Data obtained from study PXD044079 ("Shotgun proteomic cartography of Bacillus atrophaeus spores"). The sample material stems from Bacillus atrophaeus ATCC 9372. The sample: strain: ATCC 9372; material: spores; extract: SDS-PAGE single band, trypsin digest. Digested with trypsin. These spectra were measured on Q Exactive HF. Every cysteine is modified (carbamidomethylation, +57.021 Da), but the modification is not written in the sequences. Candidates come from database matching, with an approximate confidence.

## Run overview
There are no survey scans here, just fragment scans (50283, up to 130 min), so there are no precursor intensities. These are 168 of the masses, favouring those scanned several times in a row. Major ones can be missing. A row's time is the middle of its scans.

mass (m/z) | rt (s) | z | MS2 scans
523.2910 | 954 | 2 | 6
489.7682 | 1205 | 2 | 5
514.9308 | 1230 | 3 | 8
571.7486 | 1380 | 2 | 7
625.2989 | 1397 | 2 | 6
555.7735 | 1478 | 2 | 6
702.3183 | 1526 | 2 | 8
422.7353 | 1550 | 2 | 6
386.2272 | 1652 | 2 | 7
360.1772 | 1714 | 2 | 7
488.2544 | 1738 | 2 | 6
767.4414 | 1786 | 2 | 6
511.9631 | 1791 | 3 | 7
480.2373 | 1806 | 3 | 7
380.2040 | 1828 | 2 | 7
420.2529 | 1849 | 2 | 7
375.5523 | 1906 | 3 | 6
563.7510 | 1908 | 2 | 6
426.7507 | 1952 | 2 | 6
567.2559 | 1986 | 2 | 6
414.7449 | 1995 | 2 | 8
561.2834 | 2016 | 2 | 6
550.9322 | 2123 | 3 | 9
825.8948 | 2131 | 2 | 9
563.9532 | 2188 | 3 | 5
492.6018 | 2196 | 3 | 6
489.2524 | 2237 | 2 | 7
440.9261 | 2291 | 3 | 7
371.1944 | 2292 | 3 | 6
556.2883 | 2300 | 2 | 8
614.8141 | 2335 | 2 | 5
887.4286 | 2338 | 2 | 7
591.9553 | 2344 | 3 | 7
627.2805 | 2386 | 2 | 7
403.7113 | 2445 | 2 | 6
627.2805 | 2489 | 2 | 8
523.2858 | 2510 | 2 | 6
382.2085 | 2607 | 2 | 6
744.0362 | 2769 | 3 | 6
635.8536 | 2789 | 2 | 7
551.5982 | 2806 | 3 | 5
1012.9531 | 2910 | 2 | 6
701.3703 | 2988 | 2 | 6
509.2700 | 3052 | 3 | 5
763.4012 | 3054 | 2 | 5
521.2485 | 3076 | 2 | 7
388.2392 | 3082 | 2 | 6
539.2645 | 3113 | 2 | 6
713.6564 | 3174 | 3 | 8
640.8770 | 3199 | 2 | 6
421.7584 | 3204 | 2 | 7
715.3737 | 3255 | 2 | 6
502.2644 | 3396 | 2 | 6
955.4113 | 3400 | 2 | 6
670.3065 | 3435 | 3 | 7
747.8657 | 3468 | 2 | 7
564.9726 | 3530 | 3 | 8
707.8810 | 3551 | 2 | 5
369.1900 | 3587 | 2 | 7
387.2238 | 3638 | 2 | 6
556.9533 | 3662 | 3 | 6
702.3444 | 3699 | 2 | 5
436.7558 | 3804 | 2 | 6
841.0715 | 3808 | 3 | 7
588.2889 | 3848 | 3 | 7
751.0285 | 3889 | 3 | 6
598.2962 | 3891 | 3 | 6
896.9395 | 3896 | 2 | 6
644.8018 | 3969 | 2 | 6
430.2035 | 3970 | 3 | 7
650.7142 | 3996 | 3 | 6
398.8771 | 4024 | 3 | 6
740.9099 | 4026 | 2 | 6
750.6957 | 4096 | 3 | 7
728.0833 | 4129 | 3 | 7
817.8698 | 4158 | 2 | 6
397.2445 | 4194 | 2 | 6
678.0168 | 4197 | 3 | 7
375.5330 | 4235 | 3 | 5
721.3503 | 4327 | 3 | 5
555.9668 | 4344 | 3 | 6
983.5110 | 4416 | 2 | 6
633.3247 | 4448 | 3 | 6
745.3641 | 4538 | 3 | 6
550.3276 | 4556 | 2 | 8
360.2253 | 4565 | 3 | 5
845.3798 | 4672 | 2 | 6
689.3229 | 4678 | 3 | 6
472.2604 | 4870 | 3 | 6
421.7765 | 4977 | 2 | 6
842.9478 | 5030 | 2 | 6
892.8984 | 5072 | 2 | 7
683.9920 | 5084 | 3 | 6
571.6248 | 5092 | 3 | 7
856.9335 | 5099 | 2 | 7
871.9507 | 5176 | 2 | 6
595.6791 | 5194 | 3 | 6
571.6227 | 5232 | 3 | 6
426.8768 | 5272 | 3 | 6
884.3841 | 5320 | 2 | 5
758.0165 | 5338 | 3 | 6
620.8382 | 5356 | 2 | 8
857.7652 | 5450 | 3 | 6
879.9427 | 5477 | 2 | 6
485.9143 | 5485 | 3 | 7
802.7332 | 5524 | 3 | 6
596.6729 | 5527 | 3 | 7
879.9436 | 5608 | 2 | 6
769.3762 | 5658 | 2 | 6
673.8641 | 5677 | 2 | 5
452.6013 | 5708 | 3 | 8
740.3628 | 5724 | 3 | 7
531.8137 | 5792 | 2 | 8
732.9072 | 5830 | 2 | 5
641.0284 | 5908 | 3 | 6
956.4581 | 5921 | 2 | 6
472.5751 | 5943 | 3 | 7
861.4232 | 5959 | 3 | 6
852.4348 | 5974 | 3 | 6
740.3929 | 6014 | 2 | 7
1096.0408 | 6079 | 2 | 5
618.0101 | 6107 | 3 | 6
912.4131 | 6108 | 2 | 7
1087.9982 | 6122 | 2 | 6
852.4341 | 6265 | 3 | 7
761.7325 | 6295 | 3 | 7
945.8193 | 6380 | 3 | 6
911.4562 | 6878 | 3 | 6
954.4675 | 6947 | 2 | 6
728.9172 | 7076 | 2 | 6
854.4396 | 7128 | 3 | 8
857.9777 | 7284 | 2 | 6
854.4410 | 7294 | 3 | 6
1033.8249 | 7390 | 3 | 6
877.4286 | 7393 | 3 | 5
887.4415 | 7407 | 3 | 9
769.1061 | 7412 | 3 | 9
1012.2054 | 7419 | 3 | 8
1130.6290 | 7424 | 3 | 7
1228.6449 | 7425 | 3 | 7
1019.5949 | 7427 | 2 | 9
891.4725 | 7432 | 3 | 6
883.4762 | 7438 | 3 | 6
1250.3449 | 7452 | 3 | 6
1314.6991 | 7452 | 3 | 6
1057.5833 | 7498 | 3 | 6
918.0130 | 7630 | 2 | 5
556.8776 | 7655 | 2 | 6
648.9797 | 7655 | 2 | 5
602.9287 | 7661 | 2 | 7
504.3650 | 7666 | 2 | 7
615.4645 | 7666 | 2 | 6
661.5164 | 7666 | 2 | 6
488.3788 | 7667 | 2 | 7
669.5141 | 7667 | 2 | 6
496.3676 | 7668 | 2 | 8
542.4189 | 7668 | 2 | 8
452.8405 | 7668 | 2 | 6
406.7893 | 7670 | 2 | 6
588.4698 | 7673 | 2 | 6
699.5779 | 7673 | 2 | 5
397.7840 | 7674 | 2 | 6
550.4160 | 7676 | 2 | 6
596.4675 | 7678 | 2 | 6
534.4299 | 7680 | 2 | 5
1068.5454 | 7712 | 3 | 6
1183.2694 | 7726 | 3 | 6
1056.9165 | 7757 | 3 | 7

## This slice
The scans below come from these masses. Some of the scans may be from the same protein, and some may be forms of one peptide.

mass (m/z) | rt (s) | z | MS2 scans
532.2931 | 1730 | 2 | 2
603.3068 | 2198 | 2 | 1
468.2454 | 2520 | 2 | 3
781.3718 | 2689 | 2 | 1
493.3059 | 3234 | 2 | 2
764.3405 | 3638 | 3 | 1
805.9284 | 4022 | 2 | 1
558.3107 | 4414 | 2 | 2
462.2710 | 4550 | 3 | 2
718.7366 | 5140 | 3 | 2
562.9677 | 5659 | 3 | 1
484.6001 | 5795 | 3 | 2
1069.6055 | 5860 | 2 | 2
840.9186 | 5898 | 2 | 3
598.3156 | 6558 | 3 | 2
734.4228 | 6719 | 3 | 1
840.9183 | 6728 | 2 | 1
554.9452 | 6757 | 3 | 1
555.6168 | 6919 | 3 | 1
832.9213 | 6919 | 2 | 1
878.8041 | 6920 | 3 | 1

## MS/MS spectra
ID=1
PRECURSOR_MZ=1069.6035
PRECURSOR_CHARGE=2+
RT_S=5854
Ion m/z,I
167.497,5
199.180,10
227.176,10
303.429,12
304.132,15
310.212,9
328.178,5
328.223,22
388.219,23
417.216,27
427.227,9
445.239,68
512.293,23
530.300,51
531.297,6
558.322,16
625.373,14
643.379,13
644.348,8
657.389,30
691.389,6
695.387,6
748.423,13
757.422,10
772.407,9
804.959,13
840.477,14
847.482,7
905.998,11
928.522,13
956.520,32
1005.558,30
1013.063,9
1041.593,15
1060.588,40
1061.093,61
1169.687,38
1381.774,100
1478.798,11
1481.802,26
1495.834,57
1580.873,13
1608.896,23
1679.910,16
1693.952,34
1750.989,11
Top hit: ILTMAINPDKIRDVIGPSGK 99%
From: Polyribonucleotide nucleotidyltransferase (pnp, A0ABM5LWP3)
Matched peaks: 199.180 -> a2, 227.176 -> b2, 304.132 -> int TMA, 310.212 -> b3-H2O, 328.223 -> b3, 388.219 -> y4, 417.216 -> int LTMA, 427.227 -> y5-H2O, 445.239 -> y5, 512.293 -> b5-H2O, 530.300 -> b5, 558.322 -> y6, 625.373 -> b6-H2O, 643.379 -> b6, 657.389 -> y7, 691.389 -> y13^2+, 748.423 -> y14^2+, 757.422 -> b7, 772.407 -> y8, 804.959 -> y15^2+, 840.477 -> y16^2+, 847.482 -> b15^2+, 905.998 -> y17^2+, 928.522 -> y9, 956.520 -> y18^2+, 1013.063 -> y19^2+, 1041.593 -> y10, 1060.588 -> precursor-H2O^2+, 1061.093 -> precursor-NH3^2+, 1169.687 -> y11, 1381.774 -> y13, 1478.798 -> y14-NH3, 1481.802 -> b13, 1495.834 -> y14, 1580.873 -> b14, 1608.896 -> y15, 1693.952 -> b15, 1750.989 -> b16

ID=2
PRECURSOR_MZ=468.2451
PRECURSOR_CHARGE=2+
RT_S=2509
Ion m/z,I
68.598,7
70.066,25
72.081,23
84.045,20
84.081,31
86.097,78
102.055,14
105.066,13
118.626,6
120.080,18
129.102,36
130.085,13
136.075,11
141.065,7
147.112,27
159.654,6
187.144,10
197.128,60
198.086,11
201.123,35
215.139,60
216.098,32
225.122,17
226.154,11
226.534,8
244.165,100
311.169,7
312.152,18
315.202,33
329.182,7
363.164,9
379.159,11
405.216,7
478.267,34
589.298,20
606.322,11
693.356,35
Top hit: ELSQYAPK 99%
From: Polyribonucleotide nucleotidyltransferase (pnp, A0ABM5LWP3)
Matched peaks: 70.066 -> imm. P, 84.045 -> imm. E-H2O, 84.081 -> imm. K-NH3, 86.097 -> imm. L/I, 102.055 -> a1, 129.102 -> y1-H2O, 130.085 -> y1-NH3, 136.075 -> imm. Y, 147.112 -> y1, 198.086 -> int SQ-H2O, 201.123 -> int LS, 215.139 -> a2, 216.098 -> int SQ, 225.122 -> b2-H2O, 226.154 -> y2-H2O, 244.165 -> y2, 311.169 -> int LSQ-H2O, 312.152 -> b3-H2O, 315.202 -> y3, 329.182 -> int LSQ, 363.164 -> int QYA, 379.159 -> int SQY, 478.267 -> y4, 589.298 -> y5-NH3, 606.322 -> y5, 693.356 -> y6

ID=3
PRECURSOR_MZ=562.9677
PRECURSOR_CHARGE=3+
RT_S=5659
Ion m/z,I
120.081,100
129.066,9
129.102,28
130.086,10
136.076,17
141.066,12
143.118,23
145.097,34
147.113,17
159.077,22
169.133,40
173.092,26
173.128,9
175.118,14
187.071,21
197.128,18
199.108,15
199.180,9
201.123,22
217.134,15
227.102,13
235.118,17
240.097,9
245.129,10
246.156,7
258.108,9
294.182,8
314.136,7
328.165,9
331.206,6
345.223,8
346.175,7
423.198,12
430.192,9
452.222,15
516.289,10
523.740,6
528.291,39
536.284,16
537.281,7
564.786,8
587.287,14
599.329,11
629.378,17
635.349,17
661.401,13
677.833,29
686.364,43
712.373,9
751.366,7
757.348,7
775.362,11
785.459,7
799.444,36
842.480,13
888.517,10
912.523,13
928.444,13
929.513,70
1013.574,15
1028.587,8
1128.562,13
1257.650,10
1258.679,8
Top hit: TAEQPFTILSAPHFK 99%
From: Phosphoenolpyruvate carboxykinase (ATP) (pckA, A0ABM5M016)
Matched peaks: 120.081 -> imm. F, 129.102 -> y1-H2O, 130.086 -> y1-NH3, 145.097 -> a2, 147.113 -> y1, 173.092 -> b2, 294.182 -> y2, 328.165 -> int PFT-H2O, 346.175 -> int PFT, 430.192 -> b4, 528.291 -> y4, 599.329 -> y5, 686.364 -> y6, 757.348 -> b7-H2O, 775.362 -> b7, 799.444 -> y7, 912.523 -> y8, 1013.574 -> y9

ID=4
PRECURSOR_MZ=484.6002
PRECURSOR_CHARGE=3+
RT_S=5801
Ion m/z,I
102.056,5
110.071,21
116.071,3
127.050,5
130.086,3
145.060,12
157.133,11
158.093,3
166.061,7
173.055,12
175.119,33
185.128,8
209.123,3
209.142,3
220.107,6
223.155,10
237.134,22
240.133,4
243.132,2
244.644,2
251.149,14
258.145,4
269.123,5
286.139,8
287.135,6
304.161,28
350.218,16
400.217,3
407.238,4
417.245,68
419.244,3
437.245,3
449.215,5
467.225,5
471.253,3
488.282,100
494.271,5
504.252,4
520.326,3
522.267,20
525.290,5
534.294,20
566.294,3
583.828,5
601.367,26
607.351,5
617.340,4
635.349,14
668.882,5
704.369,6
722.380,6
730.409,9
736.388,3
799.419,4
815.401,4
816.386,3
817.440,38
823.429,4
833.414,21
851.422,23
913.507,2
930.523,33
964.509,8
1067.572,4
Top hit: DGLVHISELALER 99%
From: Polyribonucleotide nucleotidyltransferase (pnp, A0ABM5LWP3)
Matched peaks: 102.056 -> imm. E, 110.071 -> imm. H, 145.060 -> a2, 157.133 -> int LA-CO, 158.093 -> y1-NH3, 173.055 -> b2, 175.119 -> y1, 185.128 -> int LA, 209.123 -> y3^2+, 223.155 -> int HI-CO, 237.134 -> int VH, 243.132 -> int EL, 244.644 -> y4^2+, 251.149 -> int HI, 258.145 -> a3, 286.139 -> b3, 287.135 -> y2-NH3, 304.161 -> y2, 350.218 -> int LVH, 400.217 -> y3-NH3, 407.238 -> int GLVH, 417.245 -> y3, 467.225 -> int HISE, 471.253 -> y4-NH3, 488.282 -> y4, 494.271 -> a5, 504.252 -> b5-H2O, 522.267 -> b5, 525.290 -> y9-H2O^2+, 534.294 -> y9^2+, 583.828 -> y10^2+, 601.367 -> y5, 607.351 -> a6, 617.340 -> b6-H2O, 635.349 -> b6, 668.882 -> y12^2+, 704.369 -> b7-H2O, 722.380 -> b7, 730.409 -> y6, 817.440 -> y7, 823.429 -> a8, 833.414 -> b8-H2O, 851.422 -> b8, 930.523 -> y8, 964.509 -> b9, 1067.572 -> y9

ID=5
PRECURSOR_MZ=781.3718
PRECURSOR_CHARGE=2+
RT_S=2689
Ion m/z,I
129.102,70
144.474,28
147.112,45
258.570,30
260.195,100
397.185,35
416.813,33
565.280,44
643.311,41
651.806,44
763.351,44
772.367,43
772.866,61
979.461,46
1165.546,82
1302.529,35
Top hit: TGTHSVDSDSLSDIK 90%
From: 2-succinyl-5-enolpyruvyl-6-hydroxy-3-cyclohexene-1-carboxylate synthase (menD, A0ABN3ZD85)
Matched peaks: 129.102 -> y1-H2O, 147.112 -> y1, 260.195 -> y2, 397.185 -> b4, 565.280 -> b6-H2O, 643.311 -> y12-NH3^2+, 651.806 -> y12^2+, 772.367 -> precursor-H2O^2+, 772.866 -> precursor-NH3^2+, 979.461 -> y9, 1165.546 -> y11, 1302.529 -> b13

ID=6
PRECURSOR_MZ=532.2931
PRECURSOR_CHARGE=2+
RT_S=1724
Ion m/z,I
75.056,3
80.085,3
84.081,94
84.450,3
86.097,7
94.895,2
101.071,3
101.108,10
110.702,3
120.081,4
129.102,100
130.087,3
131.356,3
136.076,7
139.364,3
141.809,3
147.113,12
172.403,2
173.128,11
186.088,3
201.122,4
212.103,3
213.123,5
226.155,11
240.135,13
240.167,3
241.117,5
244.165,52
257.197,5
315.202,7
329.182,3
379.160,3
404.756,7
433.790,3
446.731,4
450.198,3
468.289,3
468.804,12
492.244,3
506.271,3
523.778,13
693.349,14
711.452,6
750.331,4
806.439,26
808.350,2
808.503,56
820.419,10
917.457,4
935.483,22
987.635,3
Compared with scan 2, the neutral mass is about 128.10 Da heavier. The peaks in common include that scan's y1, y2, y3 and y6.
Top hit: KELSQYAPK 99%
From: Polyribonucleotide nucleotidyltransferase (pnp, A0ABM5LWP3)
Matched peaks: 84.081 -> imm. K-NH3, 86.097 -> imm. L/I, 101.071 -> imm. Q, 101.108 -> a1, 129.102 -> y1-H2O, 130.087 -> y1-NH3, 136.076 -> imm. Y, 147.113 -> y1, 226.155 -> y2-H2O, 240.135 -> b2-H2O, 241.117 -> b2-NH3, 244.165 -> y2, 315.202 -> y3, 329.182 -> int LSQ, 379.160 -> int SQY, 450.198 -> int SQYA, 492.244 -> int LSQY, 523.778 -> precursor-NH3^2+, 693.349 -> y6, 806.439 -> y7, 820.419 -> b7, 935.483 -> y8

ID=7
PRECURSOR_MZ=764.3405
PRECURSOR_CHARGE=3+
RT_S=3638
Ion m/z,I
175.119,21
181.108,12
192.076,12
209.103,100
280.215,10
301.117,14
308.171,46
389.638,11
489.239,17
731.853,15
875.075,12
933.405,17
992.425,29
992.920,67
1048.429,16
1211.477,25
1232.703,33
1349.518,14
Top hit: AHVPFVEYHYDSQNDQADR 90%
From: Hydrolase (BATR1942_13100, A0ABM5M026)
Matched peaks: 175.119 -> y1, 181.108 -> a2, 209.103 -> b2, 308.171 -> b3, 489.239 -> y4, 933.405 -> y8, 992.425 -> y16^2+, 992.920 -> b17-NH3^2+, 1048.429 -> y9

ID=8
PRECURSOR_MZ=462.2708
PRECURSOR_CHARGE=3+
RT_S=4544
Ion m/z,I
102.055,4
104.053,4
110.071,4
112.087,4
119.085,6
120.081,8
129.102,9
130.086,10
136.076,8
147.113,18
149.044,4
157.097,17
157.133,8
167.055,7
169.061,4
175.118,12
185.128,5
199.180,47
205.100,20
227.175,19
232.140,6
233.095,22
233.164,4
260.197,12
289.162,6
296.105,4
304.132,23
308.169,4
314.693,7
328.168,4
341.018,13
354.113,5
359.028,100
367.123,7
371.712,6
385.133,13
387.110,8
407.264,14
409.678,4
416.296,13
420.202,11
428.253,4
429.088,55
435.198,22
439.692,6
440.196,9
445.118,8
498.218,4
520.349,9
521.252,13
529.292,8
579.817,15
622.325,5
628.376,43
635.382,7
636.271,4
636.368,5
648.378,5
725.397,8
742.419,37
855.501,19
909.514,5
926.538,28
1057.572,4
Relative to scan 1, this peptide measures about 753.40 Da lighter. Recurring here: that scan's b2. Shifted by that mass, divided by the ion's charge: that scan's y9 to 175.118 (y1 here), y11 to 416.296 (y3 here), y13 to 628.376 (y5 here), y13^2+ to 314.693 (y5^2+ here), y14 to 742.419 (y6 here).
Top hit: ILTMAINPDKIR 99%
From: Polyribonucleotide nucleotidyltransferase (pnp, A0ABM5LWP3)
Matched peaks: 104.053 -> imm. M, 112.087 -> imm. R-NH3, 175.118 -> y1, 199.180 -> a2, 227.175 -> b2, 304.132 -> int TMA, 314.693 -> y5^2+, 371.712 -> y6^2+, 416.296 -> y3, 428.253 -> y7^2+, 529.292 -> y9^2+, 579.817 -> y10^2+, 628.376 -> y5, 725.397 -> y6-NH3, 742.419 -> y6, 855.501 -> y7, 909.514 -> y8-NH3, 926.538 -> y8, 1057.572 -> y9

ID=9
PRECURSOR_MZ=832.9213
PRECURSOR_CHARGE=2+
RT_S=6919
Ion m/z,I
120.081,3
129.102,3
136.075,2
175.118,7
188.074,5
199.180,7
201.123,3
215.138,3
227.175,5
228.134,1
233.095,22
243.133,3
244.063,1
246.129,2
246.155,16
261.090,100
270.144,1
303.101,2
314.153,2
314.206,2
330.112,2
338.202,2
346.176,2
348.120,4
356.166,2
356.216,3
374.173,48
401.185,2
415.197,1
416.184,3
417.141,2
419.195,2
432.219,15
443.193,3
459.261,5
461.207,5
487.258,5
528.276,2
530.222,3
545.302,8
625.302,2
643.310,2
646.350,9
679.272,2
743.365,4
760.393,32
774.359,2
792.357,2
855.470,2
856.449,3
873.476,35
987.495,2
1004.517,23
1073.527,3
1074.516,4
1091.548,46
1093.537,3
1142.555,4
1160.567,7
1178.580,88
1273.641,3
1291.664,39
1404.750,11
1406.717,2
Top hit: MEILSSMLNTLGEAR 99%
From: Polyribonucleotide nucleotidyltransferase (pnp, A0ABM5LWP3)
Matched peaks: 175.118 -> y1, 199.180 -> int IL-CO, 201.123 -> int LS, 215.138 -> int TL, 227.175 -> int IL, 228.134 -> int LN, 233.095 -> a2, 243.133 -> int EI, 246.155 -> y2, 261.090 -> b2, 314.206 -> int ILS, 346.176 -> a3, 356.166 -> b3-H2O, 356.216 -> int EIL, 374.173 -> b3, 419.195 -> int LSSM, 432.219 -> y4, 459.261 -> a4, 487.258 -> b4, 528.276 -> y5-NH3, 545.302 -> y5, 643.310 -> b6-H2O, 646.350 -> y6, 743.365 -> y7-NH3, 760.393 -> y7, 792.357 -> b7, 855.470 -> y8-H2O, 856.449 -> y8-NH3, 873.476 -> y8, 987.495 -> y9-NH3, 1004.517 -> y9, 1074.516 -> y10-NH3, 1091.548 -> y10, 1160.567 -> y11-H2O, 1178.580 -> y11, 1291.664 -> y12, 1404.750 -> y13

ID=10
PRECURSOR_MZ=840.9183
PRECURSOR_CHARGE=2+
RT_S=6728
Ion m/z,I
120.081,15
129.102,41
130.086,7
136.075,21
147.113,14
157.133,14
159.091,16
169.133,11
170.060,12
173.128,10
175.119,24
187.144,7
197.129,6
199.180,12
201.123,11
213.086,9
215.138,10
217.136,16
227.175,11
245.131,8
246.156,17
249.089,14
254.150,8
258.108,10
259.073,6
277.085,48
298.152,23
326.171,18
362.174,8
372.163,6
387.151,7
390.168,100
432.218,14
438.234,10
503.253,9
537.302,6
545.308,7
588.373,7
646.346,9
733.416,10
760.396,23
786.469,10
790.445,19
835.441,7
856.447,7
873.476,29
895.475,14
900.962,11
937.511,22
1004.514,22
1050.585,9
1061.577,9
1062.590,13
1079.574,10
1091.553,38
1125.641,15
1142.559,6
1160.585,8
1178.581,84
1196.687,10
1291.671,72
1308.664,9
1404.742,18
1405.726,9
Relative to scan 9, the neutral mass is about 15.99 Da heavier. Shared peaks include that scan's y6, y7, y8, y9, y10, y11, y12 and y13. Moved by the same mass: that scan's b2 to 277.085, b3 to 390.168, b4 to 503.253.
Top hit: M[Oxidation]EILSSMLNTLGEAR 99%
From: Polyribonucleotide nucleotidyltransferase (pnp, A0ABM5LWP3)
Matched peaks: 173.128 -> int LS-CO, 175.119 -> y1, 187.144 -> int TL-CO, 197.129 -> int TL-H2O, 199.180 -> int IL-CO, 201.123 -> int LS, 213.086 -> b2-CH4SO, 215.138 -> int TL, 227.175 -> int IL, 246.156 -> y2, 249.089 -> a2, 258.108 -> int GEA, 259.073 -> b2-H2O, 277.085 -> b2, 326.171 -> b3-CH4SO, 362.174 -> a3, 372.163 -> b3-H2O, 390.168 -> b3, 432.218 -> y4, 503.253 -> b4, 545.308 -> y5, 646.346 -> y6, 760.396 -> y7, 856.447 -> y8-NH3, 873.476 -> y8, 1004.514 -> y9, 1091.553 -> y10, 1160.585 -> y11-H2O, 1178.581 -> y11, 1291.671 -> y12, 1404.742 -> y13
Further peaks fit a co-eluting peptide: LMQEEIFGPVVGFSK (2+), giving 147.113 -> y1, 245.131 -> b2, 438.234 -> y4, 537.302 -> y5, 790.445 -> y8, 937.511 -> y9

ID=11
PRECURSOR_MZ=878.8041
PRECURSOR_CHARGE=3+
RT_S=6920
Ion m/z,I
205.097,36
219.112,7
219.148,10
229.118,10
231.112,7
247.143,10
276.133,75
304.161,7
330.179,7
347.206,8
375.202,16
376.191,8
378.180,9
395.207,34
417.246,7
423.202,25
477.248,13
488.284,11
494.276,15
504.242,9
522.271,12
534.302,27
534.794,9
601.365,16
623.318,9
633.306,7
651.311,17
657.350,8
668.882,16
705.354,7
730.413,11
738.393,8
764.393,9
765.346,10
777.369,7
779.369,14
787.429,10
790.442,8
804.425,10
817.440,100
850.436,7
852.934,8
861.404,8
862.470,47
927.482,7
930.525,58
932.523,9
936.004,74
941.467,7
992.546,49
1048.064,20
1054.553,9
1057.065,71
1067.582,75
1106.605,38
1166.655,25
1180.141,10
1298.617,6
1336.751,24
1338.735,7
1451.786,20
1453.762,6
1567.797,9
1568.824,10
Against scan 4, this peptide measures about 1182.61 Da heavier. The peaks in common include that scan's y3, y4, y5, y6, y7, y8, y9 and y12^2+.
Top hit: FGAFVEIFSGKDGLVHISELALER 99%
From: Polyribonucleotide nucleotidyltransferase (pnp, A0ABM5LWP3)
Matched peaks: 205.097 -> b2, 219.112 -> int AF, 219.148 -> int FV-CO, 229.118 -> int VE, 247.143 -> int FV, 276.133 -> b3, 304.161 -> y2, 375.202 -> int GAFV, 395.207 -> a4, 417.246 -> y3, 423.202 -> b4, 488.284 -> y4, 494.276 -> a5, 522.271 -> b5, 601.365 -> y5, 623.318 -> a6, 633.306 -> b6-H2O, 651.311 -> b6, 668.882 -> y12^2+, 730.413 -> y6, 764.393 -> b7, 790.442 -> y14^2+, 817.440 -> y7, 852.934 -> b16^2+, 862.470 -> y16^2+, 927.482 -> y17-NH3^2+, 930.525 -> y8, 936.004 -> y17^2+, 992.546 -> y18^2+, 1048.064 -> y19-H2O^2+, 1057.065 -> y19^2+, 1067.582 -> y9, 1106.605 -> y20^2+, 1166.655 -> y10, 1180.141 -> y21^2+, 1336.751 -> y12, 1451.786 -> y13, 1567.797 -> b15

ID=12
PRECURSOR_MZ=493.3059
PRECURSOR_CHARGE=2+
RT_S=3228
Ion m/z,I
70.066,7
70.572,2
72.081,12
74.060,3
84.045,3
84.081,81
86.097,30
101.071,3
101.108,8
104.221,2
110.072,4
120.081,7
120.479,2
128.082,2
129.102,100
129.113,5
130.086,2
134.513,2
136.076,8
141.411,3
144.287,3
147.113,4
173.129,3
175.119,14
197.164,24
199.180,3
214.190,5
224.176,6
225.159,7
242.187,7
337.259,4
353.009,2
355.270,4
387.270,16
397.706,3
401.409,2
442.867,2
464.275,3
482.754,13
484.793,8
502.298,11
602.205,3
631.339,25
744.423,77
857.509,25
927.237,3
Top hit: KIIEDLVR 99%
From: Polyribonucleotide nucleotidyltransferase (pnp, A0ABM5LWP3)
Matched peaks: 72.081 -> imm. V, 84.045 -> imm. E-H2O, 84.081 -> imm. K-NH3, 86.097 -> imm. L/I, 101.108 -> a1, 129.113 -> imm. R, 175.119 -> y1, 214.190 -> a2, 224.176 -> b2-H2O, 225.159 -> b2-NH3, 242.187 -> b2, 337.259 -> b3-H2O, 355.270 -> b3, 387.270 -> y3, 484.793 -> precursor-NH3^2+, 502.298 -> y4, 631.339 -> y5, 744.423 -> y6, 857.509 -> y7

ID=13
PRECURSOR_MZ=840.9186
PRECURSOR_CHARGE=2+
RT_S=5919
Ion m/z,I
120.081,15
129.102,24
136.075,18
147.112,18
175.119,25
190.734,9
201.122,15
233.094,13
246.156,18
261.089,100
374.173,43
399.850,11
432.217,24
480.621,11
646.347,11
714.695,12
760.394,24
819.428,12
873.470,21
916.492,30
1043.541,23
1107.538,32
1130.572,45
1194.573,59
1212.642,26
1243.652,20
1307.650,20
The same precursor as scan 10, but 13 min earlier. A modification may sit on another residue here, which would move the fragments between the two sites. Shared peaks include that scan's y1, y2, y4, y6, y7 and y8.
Top hit: MEILSSM[Oxidation]LNTLGEAR 99%
From: Polyribonucleotide nucleotidyltransferase (pnp, A0ABM5LWP3)
Matched peaks: 175.119 -> y1, 201.122 -> int LS, 233.094 -> a2, 246.156 -> y2, 261.089 -> b2, 374.173 -> b3, 432.217 -> y4, 646.347 -> y6, 760.394 -> y7, 873.470 -> y8, 1043.541 -> y10-CH4SO, 1107.538 -> y10, 1130.572 -> y11-CH4SO, 1194.573 -> y11, 1243.652 -> y12-CH4SO, 1307.650 -> y12

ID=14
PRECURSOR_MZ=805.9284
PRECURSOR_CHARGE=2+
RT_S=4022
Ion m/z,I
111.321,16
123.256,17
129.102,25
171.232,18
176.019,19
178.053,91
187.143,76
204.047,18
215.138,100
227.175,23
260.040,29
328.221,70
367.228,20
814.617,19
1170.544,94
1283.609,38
Top hit: TILIGGTEYAGEMKK 60%; alternatively another sequence or form 40%
From: Phosphoenolpyruvate carboxykinase (ATP) (pckA, A0ABM5M016), if the peptide is right
Matched peaks: 129.102 -> y1-H2O, 187.143 -> a2, 215.138 -> b2, 227.175 -> int IL, 328.221 -> b3, 1170.544 -> y11, 1283.609 -> y12

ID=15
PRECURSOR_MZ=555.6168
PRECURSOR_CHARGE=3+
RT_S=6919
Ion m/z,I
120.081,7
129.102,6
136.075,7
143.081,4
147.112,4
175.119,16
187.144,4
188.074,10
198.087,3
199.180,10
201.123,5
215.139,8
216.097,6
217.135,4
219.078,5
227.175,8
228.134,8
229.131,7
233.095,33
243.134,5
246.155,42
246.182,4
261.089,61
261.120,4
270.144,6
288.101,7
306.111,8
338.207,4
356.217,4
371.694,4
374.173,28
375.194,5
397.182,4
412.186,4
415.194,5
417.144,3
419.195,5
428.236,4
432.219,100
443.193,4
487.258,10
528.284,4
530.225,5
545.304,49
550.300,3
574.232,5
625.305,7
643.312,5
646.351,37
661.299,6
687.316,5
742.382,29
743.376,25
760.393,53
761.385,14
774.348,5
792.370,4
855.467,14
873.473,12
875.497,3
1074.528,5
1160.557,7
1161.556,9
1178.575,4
The same neutral mass as scan 9, in a different charge state and at about the same time. The peaks in common include that scan's y1, y2, y4, y5, y6, y7, y8 and y11.
Top hit: MEILSSMLNTLGEAR 99%
From: Polyribonucleotide nucleotidyltransferase (pnp, A0ABM5LWP3)
Matched peaks: 175.119 -> y1, 187.144 -> int TL-CO, 198.087 -> int NT-H2O, 199.180 -> int IL-CO, 201.123 -> int LS, 215.139 -> int TL, 216.097 -> int NT, 219.078 -> int SM, 227.175 -> int IL, 228.134 -> int LN, 229.131 -> y2-NH3, 233.095 -> a2, 243.134 -> int EI, 246.155 -> y2, 261.089 -> b2, 288.101 -> int SSM-H2O, 306.111 -> int SSM, 338.207 -> int EIL-H2O, 356.217 -> int EIL, 371.694 -> y7-H2O^2+, 374.173 -> b3, 375.194 -> y3, 415.194 -> y4-NH3, 419.195 -> int LSSM, 428.236 -> y8-H2O^2+, 432.219 -> y4, 487.258 -> b4, 545.304 -> y5, 643.312 -> b6-H2O, 646.351 -> y6, 742.382 -> y7-H2O, 760.393 -> y7, 774.348 -> b7-H2O, 855.467 -> y8-H2O, 873.473 -> y8, 1074.528 -> y10-NH3, 1161.556 -> y11-NH3, 1178.575 -> y11

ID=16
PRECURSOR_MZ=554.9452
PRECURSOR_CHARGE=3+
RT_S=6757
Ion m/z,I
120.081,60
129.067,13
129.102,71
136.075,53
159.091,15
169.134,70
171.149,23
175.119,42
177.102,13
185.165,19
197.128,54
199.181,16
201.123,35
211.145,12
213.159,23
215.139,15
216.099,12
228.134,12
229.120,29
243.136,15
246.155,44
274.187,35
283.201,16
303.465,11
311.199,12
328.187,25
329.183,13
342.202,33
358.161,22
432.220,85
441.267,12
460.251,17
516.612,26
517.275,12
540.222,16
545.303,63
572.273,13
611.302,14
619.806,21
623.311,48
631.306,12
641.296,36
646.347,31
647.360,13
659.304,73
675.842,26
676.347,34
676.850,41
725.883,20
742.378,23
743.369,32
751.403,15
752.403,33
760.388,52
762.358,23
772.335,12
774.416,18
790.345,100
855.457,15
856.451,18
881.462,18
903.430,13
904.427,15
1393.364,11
Top hit: M[Oxidation]E[Dehydrated]ILSSMLNTLGEAR 30%; alternatively M[Oxidation]EILSS[Dehydrated]MLNTLGEAR 30%; alternatively M[Oxidation]EILS[Dehydrated]SMLNTLGEAR 25%
The peaks do not settle the modification site.
From: Polyribonucleotide nucleotidyltransferase (pnp, A0ABM5LWP3)
Matched peaks (top candidate): 175.119 -> y1, 246.155 -> y2, 329.183 -> int LNT, 432.220 -> y4, 545.303 -> y5, 572.273 -> b5, 631.306 -> a6, 641.296 -> b6-H2O, 646.347 -> y6, 659.304 -> b6, 742.378 -> y7-H2O, 743.369 -> y7-NH3, 760.388 -> y7, 772.335 -> b7-H2O, 790.345 -> b7, 856.451 -> y8-NH3, 903.430 -> b8, 904.427 -> b8 13C

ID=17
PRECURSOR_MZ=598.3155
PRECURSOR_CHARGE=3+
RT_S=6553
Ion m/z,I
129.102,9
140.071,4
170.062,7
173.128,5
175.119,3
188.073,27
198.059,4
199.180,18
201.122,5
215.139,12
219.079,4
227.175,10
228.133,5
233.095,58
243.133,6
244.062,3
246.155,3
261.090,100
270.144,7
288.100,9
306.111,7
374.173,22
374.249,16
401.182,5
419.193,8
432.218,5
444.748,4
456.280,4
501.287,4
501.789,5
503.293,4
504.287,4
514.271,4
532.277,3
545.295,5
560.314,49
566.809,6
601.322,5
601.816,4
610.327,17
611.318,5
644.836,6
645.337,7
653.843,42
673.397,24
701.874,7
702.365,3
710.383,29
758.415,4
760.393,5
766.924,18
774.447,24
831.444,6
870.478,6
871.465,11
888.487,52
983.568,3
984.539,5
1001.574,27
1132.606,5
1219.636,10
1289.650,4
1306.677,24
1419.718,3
Against scan 15, the neutral mass is about 128.10 Da heavier. Recurring here: that scan's b2 and b3. Moved by the same mass: scan 15's y2 to 374.249 (y3 here), y3 to 503.293 (y4 here), y4 to 560.314 (y5 here), y5 to 673.397 (y6 here), y6 to 774.447 (y7 here).
Top hit: MEILSSMLNTLGEARK 99%
From: Polyribonucleotide nucleotidyltransferase (pnp, A0ABM5LWP3)
Matched peaks: 129.102 -> y1-H2O, 173.128 -> int LS-CO, 199.180 -> int IL-CO, 201.122 -> int LS, 215.139 -> int TL, 219.079 -> int SM, 227.175 -> int IL, 228.133 -> int LN, 233.095 -> a2, 243.133 -> int EI, 261.090 -> b2, 288.100 -> int SSM-H2O, 306.111 -> int SSM, 374.173 -> b3, 374.249 -> y3, 419.193 -> int LSSM, 444.748 -> y8^2+, 501.287 -> y9^2+, 501.789 -> y9^2+ 13C, 503.293 -> y4, 560.314 -> y5, 566.809 -> y10^2+, 601.322 -> y11-H2O^2+, 601.816 -> y11-NH3^2+, 610.327 -> y11^2+, 644.836 -> y12-H2O^2+, 645.337 -> y12-NH3^2+, 653.843 -> y12^2+, 673.397 -> y6, 701.874 -> y13-NH3^2+, 710.383 -> y13^2+, 758.415 -> y14-NH3^2+, 766.924 -> y14^2+, 774.447 -> y7, 831.444 -> y15^2+, 870.478 -> y8-H2O, 871.465 -> y8-NH3, 888.487 -> y8, 983.568 -> y9-H2O, 984.539 -> y9-NH3, 1001.574 -> y9, 1132.606 -> y10, 1219.636 -> y11, 1289.650 -> y12-NH3, 1306.677 -> y12

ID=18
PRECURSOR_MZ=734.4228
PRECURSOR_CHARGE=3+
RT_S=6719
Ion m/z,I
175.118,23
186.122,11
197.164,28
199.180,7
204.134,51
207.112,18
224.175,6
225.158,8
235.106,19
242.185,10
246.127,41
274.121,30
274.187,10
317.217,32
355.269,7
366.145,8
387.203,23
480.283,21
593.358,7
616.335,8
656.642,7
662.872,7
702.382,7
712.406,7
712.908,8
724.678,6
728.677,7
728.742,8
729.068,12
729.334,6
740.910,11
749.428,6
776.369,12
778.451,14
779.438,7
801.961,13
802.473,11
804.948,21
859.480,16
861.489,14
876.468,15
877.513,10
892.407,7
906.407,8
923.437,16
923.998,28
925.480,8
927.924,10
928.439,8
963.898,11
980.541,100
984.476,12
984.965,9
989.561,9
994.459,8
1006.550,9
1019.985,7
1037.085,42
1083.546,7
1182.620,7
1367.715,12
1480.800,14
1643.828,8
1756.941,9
Top hit: KIIEDLVREVEVGQLYLGK 99%
From: Polyribonucleotide nucleotidyltransferase (pnp, A0ABM5LWP3)
Matched peaks: 186.122 -> y2-H2O, 204.134 -> y2, 224.175 -> b2-H2O, 225.158 -> b2-NH3, 242.185 -> b2, 317.217 -> y3, 355.269 -> b3, 480.283 -> y4, 593.358 -> y5, 616.335 -> y16^3+, 662.872 -> b11^2+, 712.406 -> b12^2+, 712.908 -> b12^2+ 13C, 728.742 -> precursor-NH3^3+, 740.910 -> b13^2+, 778.451 -> y7, 801.961 -> y14^2+, 804.948 -> b14^2+, 859.480 -> y15^2+, 861.489 -> b15^2+, 877.513 -> y8, 923.998 -> y16^2+, 980.541 -> y17^2+, 1006.550 -> y9, 1037.085 -> y18^2+

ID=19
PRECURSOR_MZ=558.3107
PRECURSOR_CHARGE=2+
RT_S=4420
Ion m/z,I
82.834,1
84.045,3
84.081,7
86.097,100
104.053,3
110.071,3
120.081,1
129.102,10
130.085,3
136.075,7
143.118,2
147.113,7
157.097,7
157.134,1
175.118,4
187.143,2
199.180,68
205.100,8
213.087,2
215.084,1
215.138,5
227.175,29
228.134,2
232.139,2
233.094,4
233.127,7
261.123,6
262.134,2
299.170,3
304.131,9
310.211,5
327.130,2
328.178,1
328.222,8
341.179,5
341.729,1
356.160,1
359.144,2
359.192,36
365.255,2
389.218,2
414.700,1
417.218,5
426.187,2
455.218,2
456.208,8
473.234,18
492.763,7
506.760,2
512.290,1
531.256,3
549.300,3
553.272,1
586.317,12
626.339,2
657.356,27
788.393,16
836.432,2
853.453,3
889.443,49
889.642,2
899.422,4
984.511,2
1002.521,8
Against scan 8, this peptide measures about 269.18 Da lighter. Recurring here: scan 8's b2. Shifted by that mass: scan 8's y3 to 147.113 (y1 here), y5 to 359.192 (y3 here), y6 to 473.234 (y4 here), y7 to 586.317 (y5 here), y8 to 657.356 (y6 here).
Top hit: ILTMAINPDK 99%
From: Polyribonucleotide nucleotidyltransferase (pnp, A0ABM5LWP3)
Matched peaks: 84.081 -> imm. K-NH3, 86.097 -> imm. L/I, 104.053 -> imm. M, 129.102 -> y1-H2O, 130.085 -> y1-NH3, 147.113 -> y1, 187.143 -> int LT-CO, 199.180 -> a2, 205.100 -> int TM-CO, 213.087 -> int PD, 215.084 -> int TM-H2O, 215.138 -> int LT, 227.175 -> b2, 228.134 -> int IN, 233.094 -> int TM, 299.170 -> int AIN, 304.131 -> int TMA, 310.211 -> b3-H2O, 327.130 -> int NPD, 328.222 -> b3, 341.179 -> y3-H2O, 359.192 -> y3, 417.218 -> int LTMA, 456.208 -> y4-NH3, 473.234 -> y4, 492.763 -> y9-H2O^2+, 512.290 -> b5-H2O, 549.300 -> precursor-H2O^2+, 586.317 -> y5, 657.356 -> y6, 788.393 -> y7, 889.443 -> y8, 984.511 -> y9-H2O, 1002.521 -> y9

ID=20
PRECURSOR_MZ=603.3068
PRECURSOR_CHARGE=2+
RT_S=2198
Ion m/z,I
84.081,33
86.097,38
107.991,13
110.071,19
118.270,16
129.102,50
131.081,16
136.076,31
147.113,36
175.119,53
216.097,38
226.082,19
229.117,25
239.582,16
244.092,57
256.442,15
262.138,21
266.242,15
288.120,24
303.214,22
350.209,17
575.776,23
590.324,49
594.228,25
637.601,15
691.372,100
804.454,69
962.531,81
Top hit: NEGTLTSTGAVR 90%
From: Phosphoenolpyruvate carboxykinase (ATP) (pckA, A0ABM5M016)
Matched peaks: 86.097 -> imm. L/I, 175.119 -> y1, 216.097 -> a2, 226.082 -> b2-H2O, 244.092 -> b2, 288.120 -> int EGT, 590.324 -> y6, 691.372 -> y7, 804.454 -> y8, 962.531 -> y10

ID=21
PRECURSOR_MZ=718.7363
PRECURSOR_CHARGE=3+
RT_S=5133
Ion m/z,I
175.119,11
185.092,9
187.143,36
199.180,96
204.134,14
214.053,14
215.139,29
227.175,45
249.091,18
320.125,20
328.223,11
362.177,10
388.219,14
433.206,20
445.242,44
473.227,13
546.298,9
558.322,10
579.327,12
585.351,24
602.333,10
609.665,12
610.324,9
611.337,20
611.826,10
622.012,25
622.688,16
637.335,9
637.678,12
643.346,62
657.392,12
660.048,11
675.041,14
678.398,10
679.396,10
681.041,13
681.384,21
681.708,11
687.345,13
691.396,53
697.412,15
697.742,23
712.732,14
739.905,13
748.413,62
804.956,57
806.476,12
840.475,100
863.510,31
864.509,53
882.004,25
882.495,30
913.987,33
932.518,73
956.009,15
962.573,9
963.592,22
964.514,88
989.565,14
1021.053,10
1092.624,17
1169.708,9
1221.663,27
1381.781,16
Relative to scan 1, the neutral mass is about 15.99 Da heavier. Shared peaks include scan 1's y6, y7, y11, y13, y13^2+, y14^2+, y15^2+ and y16^2+. Shifted by that mass, divided by the ion's charge: that scan's b5 to 546.298, y17^2+ to 913.987, y18^2+ to 964.514, y19^2+ to 1021.053.
Top hit: ILTM[Oxidation]AINPDKIRDVIGPSGK 99%
From: Polyribonucleotide nucleotidyltransferase (pnp, A0ABM5LWP3)
Matched peaks: 185.092 -> int PS, 199.180 -> a2, 204.134 -> y2, 227.175 -> b2, 249.091 -> int TM[Oxidation], 320.125 -> int TM[Oxidation]A, 328.223 -> b3, 388.219 -> y4, 445.242 -> y5, 546.298 -> b5, 558.322 -> y6, 585.351 -> y11^2+, 609.665 -> y17^3+, 643.346 -> y18^3+, 657.392 -> y7, 681.041 -> y19^3+, 691.396 -> y13^2+, 712.732 -> precursor-H2O^3+, 739.905 -> y14-NH3^2+, 748.413 -> y14^2+, 804.956 -> y15^2+, 806.476 -> b8-CH4SO, 840.475 -> y16^2+, 913.987 -> y17^2+, 932.518 -> b17^2+, 956.009 -> y18-NH3^2+, 964.514 -> y18^2+, 1021.053 -> y19^2+, 1169.708 -> y11, 1381.781 -> y13
Further peaks fit a co-eluting peptide: TLEEVGKVFGVTR (2+), giving 175.119 -> y1, 215.139 -> b2, 473.227 -> b4, 579.327 -> y5, 863.510 -> y8, 962.573 -> y9

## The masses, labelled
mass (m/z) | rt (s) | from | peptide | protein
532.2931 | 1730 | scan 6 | KELSQYAPK | pnp
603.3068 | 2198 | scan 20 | NEGTLTSTGAVR | pckA
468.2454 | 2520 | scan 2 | ELSQYAPK | pnp
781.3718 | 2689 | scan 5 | TGTHSVDSDSLSDIK | menD
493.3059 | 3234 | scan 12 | KIIEDLVR | pnp
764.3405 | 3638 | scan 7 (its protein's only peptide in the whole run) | AHVPFVEYHYDSQNDQADR | Hydrolase (A0ABM5M026) (rests on one peptide)
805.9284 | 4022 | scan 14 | TILIGGTEYAGEMKK (uncertain) | pckA, if the peptide is right
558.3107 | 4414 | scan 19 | ILTMAINPDK | pnp
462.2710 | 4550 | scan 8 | ILTMAINPDKIR | pnp
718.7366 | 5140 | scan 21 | ILTM[Oxidation]AINPDKIRDVIGPSGK | pnp
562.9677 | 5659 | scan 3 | TAEQPFTILSAPHFK | pckA
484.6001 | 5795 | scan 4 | DGLVHISELALER | pnp
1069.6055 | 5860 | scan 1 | ILTMAINPDKIRDVIGPSGK | pnp
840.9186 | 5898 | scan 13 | MEILSSM[Oxidation]LNTLGEAR | pnp
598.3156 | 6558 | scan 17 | MEILSSMLNTLGEARK | pnp
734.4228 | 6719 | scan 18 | KIIEDLVREVEVGQLYLGK | pnp
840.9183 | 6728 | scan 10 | M[Oxidation]EILSSMLNTLGEAR | pnp
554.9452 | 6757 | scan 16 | M[Oxidation]E[Dehydrated]ILSSMLNTLGEAR (site uncertain) | pnp
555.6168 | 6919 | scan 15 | MEILSSMLNTLGEAR | pnp
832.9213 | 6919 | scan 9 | MEILSSMLNTLGEAR | pnp
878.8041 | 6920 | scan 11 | FGAFVEIFSGKDGLVHISELALER | pnp

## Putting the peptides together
- Scans 1, 2, 4, 6, 8, 9, 10, 11, 12, 13, 15, 16, 17, 18, 19 and 21: 11 peptides of Polyribonucleotide nucleotidyltransferase (pnp, A0ABM5LWP3). These scans cover residues 532-575, 611-629 and 636-659 of its 705 residues.
- Scans 3 and 20: 2 peptides of Phosphoenolpyruvate carboxykinase (ATP) (pckA, A0ABM5M016). These scans cover residues 36-47 and 148-162 of its 527 residues. Scan 14 may belong here too.